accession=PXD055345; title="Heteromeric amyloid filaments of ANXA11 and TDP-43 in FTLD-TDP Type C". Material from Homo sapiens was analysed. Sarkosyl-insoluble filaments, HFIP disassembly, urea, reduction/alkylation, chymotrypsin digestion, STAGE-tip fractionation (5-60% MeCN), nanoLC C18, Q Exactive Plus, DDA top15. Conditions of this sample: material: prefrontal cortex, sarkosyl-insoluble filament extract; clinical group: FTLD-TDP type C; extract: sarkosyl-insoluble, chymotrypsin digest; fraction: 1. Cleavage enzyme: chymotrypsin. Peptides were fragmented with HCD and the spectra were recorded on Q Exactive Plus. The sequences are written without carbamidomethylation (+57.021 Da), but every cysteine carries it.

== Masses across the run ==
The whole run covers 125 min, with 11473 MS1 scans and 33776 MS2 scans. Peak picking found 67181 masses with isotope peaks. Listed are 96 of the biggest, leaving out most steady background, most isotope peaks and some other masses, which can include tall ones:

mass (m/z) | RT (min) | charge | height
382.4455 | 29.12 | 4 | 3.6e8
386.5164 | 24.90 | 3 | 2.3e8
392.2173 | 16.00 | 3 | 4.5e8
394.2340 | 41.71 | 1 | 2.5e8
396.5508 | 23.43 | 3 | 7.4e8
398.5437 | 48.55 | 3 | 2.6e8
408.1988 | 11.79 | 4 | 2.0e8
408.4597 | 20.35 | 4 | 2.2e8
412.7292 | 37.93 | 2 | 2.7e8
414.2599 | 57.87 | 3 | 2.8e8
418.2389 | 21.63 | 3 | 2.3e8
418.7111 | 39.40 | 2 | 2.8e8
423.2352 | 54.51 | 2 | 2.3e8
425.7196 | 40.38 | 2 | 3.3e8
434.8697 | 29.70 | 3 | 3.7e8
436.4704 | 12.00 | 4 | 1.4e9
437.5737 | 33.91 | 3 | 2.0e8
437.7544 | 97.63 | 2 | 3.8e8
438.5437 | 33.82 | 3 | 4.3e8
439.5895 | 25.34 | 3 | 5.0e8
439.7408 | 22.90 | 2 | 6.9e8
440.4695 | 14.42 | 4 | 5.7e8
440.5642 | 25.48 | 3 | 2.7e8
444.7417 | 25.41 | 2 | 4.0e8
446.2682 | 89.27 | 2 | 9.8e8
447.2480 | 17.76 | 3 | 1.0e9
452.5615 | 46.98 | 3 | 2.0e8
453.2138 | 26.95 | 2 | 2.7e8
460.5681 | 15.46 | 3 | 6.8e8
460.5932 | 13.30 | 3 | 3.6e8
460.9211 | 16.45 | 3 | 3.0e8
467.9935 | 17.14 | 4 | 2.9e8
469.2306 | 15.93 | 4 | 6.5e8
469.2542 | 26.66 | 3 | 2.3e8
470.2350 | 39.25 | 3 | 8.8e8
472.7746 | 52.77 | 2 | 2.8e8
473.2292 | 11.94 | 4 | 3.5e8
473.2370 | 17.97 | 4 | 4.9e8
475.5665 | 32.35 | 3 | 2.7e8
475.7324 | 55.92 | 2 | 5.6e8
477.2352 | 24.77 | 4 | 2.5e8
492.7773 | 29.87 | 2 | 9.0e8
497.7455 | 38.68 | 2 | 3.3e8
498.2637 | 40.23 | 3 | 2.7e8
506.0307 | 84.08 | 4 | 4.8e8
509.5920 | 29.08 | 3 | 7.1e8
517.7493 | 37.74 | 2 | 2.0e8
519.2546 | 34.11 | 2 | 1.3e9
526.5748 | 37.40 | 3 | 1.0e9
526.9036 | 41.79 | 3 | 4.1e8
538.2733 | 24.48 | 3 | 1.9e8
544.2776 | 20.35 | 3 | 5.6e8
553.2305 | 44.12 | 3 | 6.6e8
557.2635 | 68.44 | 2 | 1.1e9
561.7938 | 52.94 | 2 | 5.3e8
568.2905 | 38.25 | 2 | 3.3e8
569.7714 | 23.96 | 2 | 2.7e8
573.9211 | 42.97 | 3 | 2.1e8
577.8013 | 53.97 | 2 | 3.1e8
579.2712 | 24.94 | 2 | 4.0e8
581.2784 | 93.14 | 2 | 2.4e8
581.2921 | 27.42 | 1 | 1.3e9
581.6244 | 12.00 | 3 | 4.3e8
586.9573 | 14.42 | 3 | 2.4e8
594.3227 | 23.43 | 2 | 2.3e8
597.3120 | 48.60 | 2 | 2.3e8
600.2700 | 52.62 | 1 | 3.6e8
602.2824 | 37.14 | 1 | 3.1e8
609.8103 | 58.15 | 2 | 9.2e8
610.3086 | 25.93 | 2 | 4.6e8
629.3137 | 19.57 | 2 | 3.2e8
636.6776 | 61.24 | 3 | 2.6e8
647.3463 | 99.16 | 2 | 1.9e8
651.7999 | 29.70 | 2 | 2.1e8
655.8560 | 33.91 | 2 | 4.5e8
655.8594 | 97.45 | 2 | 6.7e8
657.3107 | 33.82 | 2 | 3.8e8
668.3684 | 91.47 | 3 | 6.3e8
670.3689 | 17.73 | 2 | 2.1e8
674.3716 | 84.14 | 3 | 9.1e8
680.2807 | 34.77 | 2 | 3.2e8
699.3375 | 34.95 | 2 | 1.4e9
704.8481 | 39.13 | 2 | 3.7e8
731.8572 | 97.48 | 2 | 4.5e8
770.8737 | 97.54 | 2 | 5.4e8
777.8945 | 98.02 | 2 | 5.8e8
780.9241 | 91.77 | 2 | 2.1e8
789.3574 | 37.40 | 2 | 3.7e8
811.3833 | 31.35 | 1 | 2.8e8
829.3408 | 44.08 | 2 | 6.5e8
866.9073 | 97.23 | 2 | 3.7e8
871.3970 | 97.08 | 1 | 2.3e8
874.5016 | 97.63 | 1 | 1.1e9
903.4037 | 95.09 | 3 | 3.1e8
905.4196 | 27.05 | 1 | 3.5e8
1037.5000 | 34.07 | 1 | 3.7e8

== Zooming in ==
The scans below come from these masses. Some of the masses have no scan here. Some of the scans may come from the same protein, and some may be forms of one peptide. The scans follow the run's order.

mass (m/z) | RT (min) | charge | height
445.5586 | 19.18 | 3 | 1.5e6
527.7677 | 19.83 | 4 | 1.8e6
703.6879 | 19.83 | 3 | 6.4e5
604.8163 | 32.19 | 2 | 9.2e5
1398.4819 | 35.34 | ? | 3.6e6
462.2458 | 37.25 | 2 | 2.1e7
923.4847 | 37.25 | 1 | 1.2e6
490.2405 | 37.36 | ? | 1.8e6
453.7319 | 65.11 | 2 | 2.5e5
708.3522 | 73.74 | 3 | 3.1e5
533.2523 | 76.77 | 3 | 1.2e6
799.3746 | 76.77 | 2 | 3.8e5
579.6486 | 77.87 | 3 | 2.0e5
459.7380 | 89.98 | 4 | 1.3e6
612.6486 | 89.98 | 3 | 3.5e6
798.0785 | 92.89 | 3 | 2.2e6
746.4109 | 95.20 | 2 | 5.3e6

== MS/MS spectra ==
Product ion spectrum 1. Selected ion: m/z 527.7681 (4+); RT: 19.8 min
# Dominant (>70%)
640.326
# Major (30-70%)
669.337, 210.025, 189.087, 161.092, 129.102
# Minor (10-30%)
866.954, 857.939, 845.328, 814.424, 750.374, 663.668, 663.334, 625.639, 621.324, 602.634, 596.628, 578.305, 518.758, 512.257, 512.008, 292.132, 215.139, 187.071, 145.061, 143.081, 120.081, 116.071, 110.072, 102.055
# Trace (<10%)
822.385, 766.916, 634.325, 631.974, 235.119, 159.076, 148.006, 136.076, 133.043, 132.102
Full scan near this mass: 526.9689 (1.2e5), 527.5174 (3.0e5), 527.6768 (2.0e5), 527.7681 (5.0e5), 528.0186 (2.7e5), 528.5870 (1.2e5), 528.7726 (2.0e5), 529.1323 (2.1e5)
Labelled peaks:
132.102	y1 +L
292.132	y2 +C
766.916	y12++
866.954	y14++ +AE
578.305	y14+++
621.324	y15+++ +E
640.326	y16+++ +G
669.337	y17+++ +S
189.087	b2 +TS
161.092	a2
145.061	internal SG
159.076	internal GE-CO
187.071	internal GE
102.055	imm. E
133.043	imm. C(cam)
Rank 1: TSGEAEQQRKSKEIDKCL as its M+1 isotope (90%)
From: Guanine nucleotide-binding protein subunit alpha-13 (GNA13, Q14344)

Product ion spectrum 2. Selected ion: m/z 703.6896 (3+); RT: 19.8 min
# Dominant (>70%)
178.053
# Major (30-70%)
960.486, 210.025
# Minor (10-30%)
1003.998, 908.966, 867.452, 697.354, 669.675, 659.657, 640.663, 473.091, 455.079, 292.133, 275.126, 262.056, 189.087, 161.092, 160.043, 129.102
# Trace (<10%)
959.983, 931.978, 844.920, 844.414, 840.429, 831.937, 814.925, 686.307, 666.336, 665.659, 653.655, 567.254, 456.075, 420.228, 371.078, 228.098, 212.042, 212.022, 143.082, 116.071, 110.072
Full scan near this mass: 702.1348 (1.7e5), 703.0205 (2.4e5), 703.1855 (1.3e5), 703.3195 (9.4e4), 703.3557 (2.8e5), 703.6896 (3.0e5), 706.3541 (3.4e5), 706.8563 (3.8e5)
Labelled peaks:
292.133	y2 +CL
420.228	y3 +K
959.983	y16++
189.087	b2 +TS
844.414	b15++
228.098	b3-H2O
161.092	a2
844.920	b15++ iso1
960.486	y16++ iso1
Rank 1: TSGEAEQQRKSKEIDKCL as its M+2 isotope (30%); else TSGEAEQQ(deam)RKSKEIDKCL as its M+1 isotope (15%); else TSGEAEQ(deam)QRKSKEIDKCL as its M+1 isotope (15%)
The extra dalton could be deamidation or an isotope peak.
From: Guanine nucleotide-binding protein subunit alpha-13 (GNA13, Q14344), if the peptide is right

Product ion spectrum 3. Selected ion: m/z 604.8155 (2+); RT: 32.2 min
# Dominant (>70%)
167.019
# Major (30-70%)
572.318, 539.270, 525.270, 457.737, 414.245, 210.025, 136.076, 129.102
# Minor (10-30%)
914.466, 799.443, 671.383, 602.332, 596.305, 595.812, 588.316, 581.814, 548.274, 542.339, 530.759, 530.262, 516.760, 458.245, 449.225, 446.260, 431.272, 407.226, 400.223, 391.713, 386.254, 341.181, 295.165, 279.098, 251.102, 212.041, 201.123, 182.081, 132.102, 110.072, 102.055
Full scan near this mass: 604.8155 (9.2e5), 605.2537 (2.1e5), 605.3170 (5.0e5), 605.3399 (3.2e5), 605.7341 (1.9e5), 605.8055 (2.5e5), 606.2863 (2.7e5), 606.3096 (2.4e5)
Labelled peaks:
132.102	y1 +L
295.165	y2 +Y
414.245	b4
542.339	b5 +K
671.383	b6 +E
799.443	b7 +Q
400.223	b7++
914.466	b8 +D
457.737	b8++
539.270	b9++ +Y
391.713	b7-NH3++
449.225	b8-NH3++
530.262	b9-H2O++
530.759	b9-NH3++
595.812	precursor-H2O++
596.305	precursor-NH3++
251.102	internal DY-CO
279.098	internal DY
102.055	imm. E
136.076	imm. Y
Rank 1: RASVKEQDYL (99%)
From: Synaptobrevin homolog YKT6 (YKT6, O15498)

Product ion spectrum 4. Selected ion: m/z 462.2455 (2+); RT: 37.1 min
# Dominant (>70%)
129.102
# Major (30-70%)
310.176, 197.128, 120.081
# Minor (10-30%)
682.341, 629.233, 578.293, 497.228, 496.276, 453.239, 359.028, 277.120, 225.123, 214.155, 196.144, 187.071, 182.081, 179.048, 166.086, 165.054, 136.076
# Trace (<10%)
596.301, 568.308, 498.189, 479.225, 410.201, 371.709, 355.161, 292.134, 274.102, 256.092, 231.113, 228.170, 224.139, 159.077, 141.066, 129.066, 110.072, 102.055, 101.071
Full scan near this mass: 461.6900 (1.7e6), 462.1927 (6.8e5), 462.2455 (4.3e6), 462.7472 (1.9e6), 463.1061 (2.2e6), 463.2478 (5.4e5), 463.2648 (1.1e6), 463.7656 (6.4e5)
Labelled peaks:
182.081	y1 +Y
310.176	y2 +K
496.276	y4 +SV
682.341	y6 +GE
371.709	b7++
224.139	b2-H2O
225.123	b2-NH3
410.201	b4-H2O
596.301	b6-H2O
101.071	a1
214.155	a2
453.239	precursor-H2O++
256.092	internal GES-H2O
274.102	internal GES
102.055	imm. E
136.076	imm. Y
Rank 1: QLGESVKY (99%)
From: Guanine nucleotide-binding protein subunit alpha-13 (GNA13, Q14344) (or a close relative)

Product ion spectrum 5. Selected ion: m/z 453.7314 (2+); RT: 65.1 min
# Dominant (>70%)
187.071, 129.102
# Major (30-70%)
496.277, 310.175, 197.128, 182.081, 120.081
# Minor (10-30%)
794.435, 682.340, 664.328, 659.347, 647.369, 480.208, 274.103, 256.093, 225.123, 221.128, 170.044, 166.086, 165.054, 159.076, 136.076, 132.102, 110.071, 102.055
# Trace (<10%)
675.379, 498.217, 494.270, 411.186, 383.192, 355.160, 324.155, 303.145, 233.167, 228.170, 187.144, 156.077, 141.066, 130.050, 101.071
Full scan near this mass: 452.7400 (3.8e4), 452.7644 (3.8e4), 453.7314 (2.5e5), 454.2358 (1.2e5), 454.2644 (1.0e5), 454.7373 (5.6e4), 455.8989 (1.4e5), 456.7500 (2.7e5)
Against scan 4, this peptide measures about 17.03 Da lighter. Recurring here: scan 4's y1, y2, y4 and y6.
Labelled peaks:
182.081	y1 +Y
310.175	y2 +K
496.277	y4 +SV
682.340	y6 +GE
225.123	b2 +(pyro)-QL
411.186	b4 +GE
498.217	b5 +S
664.328	y6-H2O
480.208	b5-H2O
197.128	a2
383.192	a4
256.093	internal GES-H2O
274.103	internal GES
101.071	imm. Q
102.055	imm. E
136.076	imm. Y
Rank 1: (pyro)-QLGESVKY (99%)
From: Guanine nucleotide-binding protein subunit alpha-13 (GNA13, Q14344) (or a close relative)

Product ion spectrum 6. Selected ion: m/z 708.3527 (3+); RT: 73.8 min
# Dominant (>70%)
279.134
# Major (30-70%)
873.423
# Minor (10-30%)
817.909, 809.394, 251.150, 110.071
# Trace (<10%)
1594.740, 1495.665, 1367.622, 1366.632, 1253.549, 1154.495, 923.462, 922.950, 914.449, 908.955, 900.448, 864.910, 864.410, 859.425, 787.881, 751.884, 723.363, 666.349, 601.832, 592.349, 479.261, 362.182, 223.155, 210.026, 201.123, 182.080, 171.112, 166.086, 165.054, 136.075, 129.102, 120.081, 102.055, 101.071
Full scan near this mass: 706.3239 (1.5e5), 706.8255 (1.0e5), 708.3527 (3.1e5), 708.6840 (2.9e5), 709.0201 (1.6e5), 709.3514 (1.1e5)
Labelled peaks:
182.080	y1 +Y
279.134	y2 +P
251.150	b2 +HL
479.261	b4 +EV
592.349	b5 +I
601.832	b10++
666.349	b11++ +E
723.363	b12++ +N
751.884	b13++ +G
809.394	b14++ +D
873.423	b15++ +Q
922.950	b16++ +V
362.182	b3-H2O
864.410	b15-H2O++
864.910	b15-NH3++
914.449	b16-NH3++
223.155	a2
101.071	imm. Q
102.055	imm. E
110.071	imm. H
136.075	imm. Y
Rank 1: HLEVIPREEVENGDQVPY (99%)
From: Diacylglycerol kinase gamma (DGKG, P49619)

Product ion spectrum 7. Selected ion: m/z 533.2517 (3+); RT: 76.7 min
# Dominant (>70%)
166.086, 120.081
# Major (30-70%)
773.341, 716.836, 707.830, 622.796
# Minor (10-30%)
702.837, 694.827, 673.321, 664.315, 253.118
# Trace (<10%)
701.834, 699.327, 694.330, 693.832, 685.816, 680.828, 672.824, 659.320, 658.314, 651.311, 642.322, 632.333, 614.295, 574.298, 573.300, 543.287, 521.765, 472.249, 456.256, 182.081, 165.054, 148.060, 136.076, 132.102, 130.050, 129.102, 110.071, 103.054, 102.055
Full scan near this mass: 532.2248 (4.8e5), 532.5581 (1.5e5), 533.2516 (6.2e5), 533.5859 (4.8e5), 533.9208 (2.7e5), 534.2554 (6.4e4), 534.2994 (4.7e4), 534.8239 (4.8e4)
Labelled peaks:
166.086	y1 +F
253.118	y2 +S
543.287	b5
658.314	b6 +D
773.341	b7 +D
521.765	b9++ +IR
622.796	b11++ +SD
673.321	b12++ +T
716.836	b13++ +S
664.315	b12-H2O++
707.830	b13-H2O++
472.249	internal DIRS
102.055	imm. E
120.081	imm. F
Rank 1: GRSLEDDIRSDTSF (99%)
From: Annexin A4 (ANXA4, P09525)

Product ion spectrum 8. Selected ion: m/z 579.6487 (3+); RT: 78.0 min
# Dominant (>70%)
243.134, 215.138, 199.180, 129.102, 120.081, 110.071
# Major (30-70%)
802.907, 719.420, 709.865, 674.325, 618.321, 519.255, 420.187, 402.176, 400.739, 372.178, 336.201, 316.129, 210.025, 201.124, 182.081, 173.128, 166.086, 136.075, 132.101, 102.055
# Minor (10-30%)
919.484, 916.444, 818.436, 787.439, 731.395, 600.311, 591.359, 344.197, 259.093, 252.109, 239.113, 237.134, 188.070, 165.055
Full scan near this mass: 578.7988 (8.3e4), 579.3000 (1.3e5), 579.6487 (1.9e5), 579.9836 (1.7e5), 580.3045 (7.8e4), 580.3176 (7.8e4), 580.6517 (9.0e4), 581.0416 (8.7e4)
Labelled peaks:
182.081	y1 +Y
420.187	y3 +HT
519.255	y4 +V
618.321	y5 +V
731.395	y6 +I
818.436	y7 +S
591.359	b5
719.420	b6 +Q
919.484	b8 +AE
402.176	y3-H2O
600.311	y5-H2O
199.180	a2
336.201	internal VVH
102.055	imm. E
110.071	imm. H
136.075	imm. Y
Rank 1: LINHLQAESIVVHTY (99%)
From: Exportin-2 (CSE1L, P55060)

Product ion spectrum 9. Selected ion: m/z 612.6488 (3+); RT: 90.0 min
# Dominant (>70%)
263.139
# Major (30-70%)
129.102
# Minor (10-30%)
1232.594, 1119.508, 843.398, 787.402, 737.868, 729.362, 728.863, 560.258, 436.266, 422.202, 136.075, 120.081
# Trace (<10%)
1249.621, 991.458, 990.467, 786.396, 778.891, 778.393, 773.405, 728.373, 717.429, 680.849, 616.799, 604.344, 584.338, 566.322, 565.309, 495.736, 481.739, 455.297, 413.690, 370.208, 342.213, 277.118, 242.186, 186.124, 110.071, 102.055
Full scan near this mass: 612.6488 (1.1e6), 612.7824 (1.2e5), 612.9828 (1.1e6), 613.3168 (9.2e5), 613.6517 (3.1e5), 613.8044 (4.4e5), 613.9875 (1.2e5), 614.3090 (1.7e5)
Labelled peaks:
263.139	y2 +PF
604.344	y5 +KNV
717.429	y6 +I
186.124	b2 +KG
436.266	b4 +IH
565.309	b5 +E
728.373	b6 +Y
843.398	b7 +D
422.202	b7++
990.467	b8 +F
495.736	b8++
1119.508	b9 +E
560.258	b9++
1232.594	b10 +I
616.799	b10++
680.849	b11++ +K
737.868	b12++ +N
787.402	b13++ +V
413.690	b7-NH3++
728.863	b12-H2O++
729.362	b12-NH3++
778.393	b13-H2O++
778.891	b13-NH3++
242.186	internal IK
277.118	internal FE
342.213	internal KNV
455.297	internal IKNV
102.055	imm. E
110.071	imm. H
120.081	imm. F
136.075	imm. Y
Rank 1: KGIHEYDFEIKNVPF (99%)
From: Guanine nucleotide-binding protein subunit alpha-13 (GNA13, Q14344)

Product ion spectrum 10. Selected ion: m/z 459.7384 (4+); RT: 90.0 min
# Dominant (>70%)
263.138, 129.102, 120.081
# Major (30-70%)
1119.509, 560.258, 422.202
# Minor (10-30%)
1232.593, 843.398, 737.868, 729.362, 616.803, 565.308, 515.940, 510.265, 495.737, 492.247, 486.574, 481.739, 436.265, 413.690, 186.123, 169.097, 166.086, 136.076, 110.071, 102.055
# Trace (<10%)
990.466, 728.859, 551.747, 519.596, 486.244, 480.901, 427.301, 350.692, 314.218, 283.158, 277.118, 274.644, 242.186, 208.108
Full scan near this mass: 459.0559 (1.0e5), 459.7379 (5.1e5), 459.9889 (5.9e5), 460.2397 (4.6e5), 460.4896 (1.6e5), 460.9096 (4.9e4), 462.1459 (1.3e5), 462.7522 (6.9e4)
Same neutral mass as scan 9, at another charge and at about the same time. The peaks in common include scan 9's b8, b8++, b9, b9++, b10, b10++, b12++ and y2.
Labelled peaks:
166.086	y1 +F
263.138	y2 +P
186.123	b2 +KG
436.265	b4 +IH
565.308	b5 +E
283.158	b5++
843.398	b7 +YD
422.202	b7++
990.466	b8 +F
495.737	b8++
1119.509	b9 +E
560.258	b9++
1232.593	b10 +I
616.803	b10++
737.868	b12++ +KN
492.247	b12+++
169.097	b2-NH3
274.644	b5-NH3++
413.690	b7-NH3++
551.747	b9-NH3++
728.859	b12-H2O++
729.362	b12-NH3++
242.186	internal IK
277.118	internal FE
102.055	imm. E
110.071	imm. H
120.081	imm. F
136.076	imm. Y
Rank 1: KGIHEYDFEIKNVPF (99%)
From: Guanine nucleotide-binding protein subunit alpha-13 (GNA13, Q14344)

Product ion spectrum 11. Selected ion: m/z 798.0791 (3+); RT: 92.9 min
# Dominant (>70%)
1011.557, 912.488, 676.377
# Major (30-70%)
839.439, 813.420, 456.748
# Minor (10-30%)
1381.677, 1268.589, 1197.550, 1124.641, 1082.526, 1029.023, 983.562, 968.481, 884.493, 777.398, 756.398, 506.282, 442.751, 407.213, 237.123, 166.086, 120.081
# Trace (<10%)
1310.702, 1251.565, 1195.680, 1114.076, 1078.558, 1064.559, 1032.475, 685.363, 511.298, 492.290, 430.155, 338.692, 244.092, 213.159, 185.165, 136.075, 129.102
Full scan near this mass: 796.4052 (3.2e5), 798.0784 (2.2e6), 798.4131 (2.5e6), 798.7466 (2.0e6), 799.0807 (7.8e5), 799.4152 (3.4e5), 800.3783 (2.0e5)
Labelled peaks:
166.086	y1 +F
237.123	y2 +A
492.290	y4 +RV
676.377	y6 +PS
338.692	y6++
839.439	y7 +Y
968.481	y8 +E
1082.526	y9 +N
1197.550	y10 +D
1268.589	y11 +A
1381.677	y12 +I
685.363	b6
756.398	b7 +A
813.420	b8 +G
407.213	b8++
912.488	b9 +V
456.748	b9++
1011.557	b10 +V
506.282	b10++
1124.641	b11 +I
1195.680	b12 +A
1310.702	b13 +D
777.398	b15++ +NE
1029.023	b19++
1078.558	b20++ +V
1114.076	b21++ +A
1251.565	y11-NH3
120.081	b2-NH3++
884.493	a9
983.562	a10
185.165	internal VI-CO
213.159	internal VI
244.092	internal NE
430.155	internal ADNE
511.298	internal PSRVA
136.075	imm. Y
Rank 1: VRNDSLAGVVIADNEYPSRVAF (99%)
From: Synaptobrevin homolog YKT6 (YKT6, O15498)

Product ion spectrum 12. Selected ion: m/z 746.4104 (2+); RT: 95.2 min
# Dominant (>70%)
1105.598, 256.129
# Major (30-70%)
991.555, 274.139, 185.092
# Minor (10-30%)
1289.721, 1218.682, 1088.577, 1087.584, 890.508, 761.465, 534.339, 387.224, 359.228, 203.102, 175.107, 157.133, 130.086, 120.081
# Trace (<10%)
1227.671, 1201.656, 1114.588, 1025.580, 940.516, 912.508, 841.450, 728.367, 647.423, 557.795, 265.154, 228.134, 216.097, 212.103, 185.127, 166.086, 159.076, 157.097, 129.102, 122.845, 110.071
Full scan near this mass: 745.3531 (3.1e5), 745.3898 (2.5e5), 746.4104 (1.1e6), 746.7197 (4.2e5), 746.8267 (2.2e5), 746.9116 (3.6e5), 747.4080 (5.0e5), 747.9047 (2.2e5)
Labelled peaks:
166.086	y1 +F
265.154	y2 +V
534.339	y4 +RL
647.423	y5 +I
761.465	y6 +N
890.508	y7 +E
991.555	y8 +T
1105.598	y9 +N
1218.682	y10 +I
1289.721	y11 +A
203.102	b2 +TT
274.139	b3 +A
387.224	b4 +I
1114.588	b10
557.795	b10++
1227.671	b11 +L
1087.584	y9-H2O
1088.577	y9-NH3
1201.656	y10-NH3
185.092	b2-H2O
256.129	b3-H2O
175.107	a2
359.228	a4
157.133	internal AI-CO
185.127	internal AI
216.097	internal NT
228.134	internal IN
120.081	imm. F
Rank 1: TTAINTENIRLVF (99%)
From: Guanine nucleotide-binding protein subunit alpha-13 (GNA13, Q14344)

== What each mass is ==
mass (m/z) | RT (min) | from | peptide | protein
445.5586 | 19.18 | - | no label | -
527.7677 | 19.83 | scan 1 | TSGEAEQQRKSKEIDKCL as its M+1 isotope | GNA13
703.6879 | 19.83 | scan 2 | TSGEAEQQRKSKEIDKCL as its M+2 isotope (only a guess) | GNA13, if the peptide is right
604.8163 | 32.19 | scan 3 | RASVKEQDYL | YKT6
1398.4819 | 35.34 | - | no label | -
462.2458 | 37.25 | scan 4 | QLGESVKY | GNA13 (or a close relative)
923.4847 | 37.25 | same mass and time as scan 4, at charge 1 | QLGESVKY | GNA13 (or a close relative)
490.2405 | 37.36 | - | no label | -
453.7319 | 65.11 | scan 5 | (pyro)-QLGESVKY | GNA13 (or a close relative)
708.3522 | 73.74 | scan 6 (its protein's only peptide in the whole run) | HLEVIPREEVENGDQVPY | DGKG (rests on one peptide)
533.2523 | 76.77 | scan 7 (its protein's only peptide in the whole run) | GRSLEDDIRSDTSF | ANXA4 (rests on one peptide)
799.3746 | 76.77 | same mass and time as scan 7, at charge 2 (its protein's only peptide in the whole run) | GRSLEDDIRSDTSF | ANXA4 (rests on one peptide)
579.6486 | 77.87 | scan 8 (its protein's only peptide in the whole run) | LINHLQAESIVVHTY | CSE1L (rests on one peptide)
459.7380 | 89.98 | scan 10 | KGIHEYDFEIKNVPF | GNA13
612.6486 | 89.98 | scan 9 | KGIHEYDFEIKNVPF | GNA13
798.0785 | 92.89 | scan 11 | VRNDSLAGVVIADNEYPSRVAF | YKT6
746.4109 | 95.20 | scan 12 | TTAINTENIRLVF | GNA13

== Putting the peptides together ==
- Scans 1, 4, 5, 9, 10 and 12: 4 peptides of Guanine nucleotide-binding protein subunit alpha-13 (GNA13, Q14344). These scans cover residues 21-38, 169-176, 204-218 and 347-359 of its 377 residues. 1 of the peptides could also come from a close relative. Scan 2 may belong here too.
- Scans 3 and 11: 2 peptides of Synaptobrevin homolog YKT6 (YKT6, O15498). These scans cover residues 56-65 and 70-91 of its 198 residues.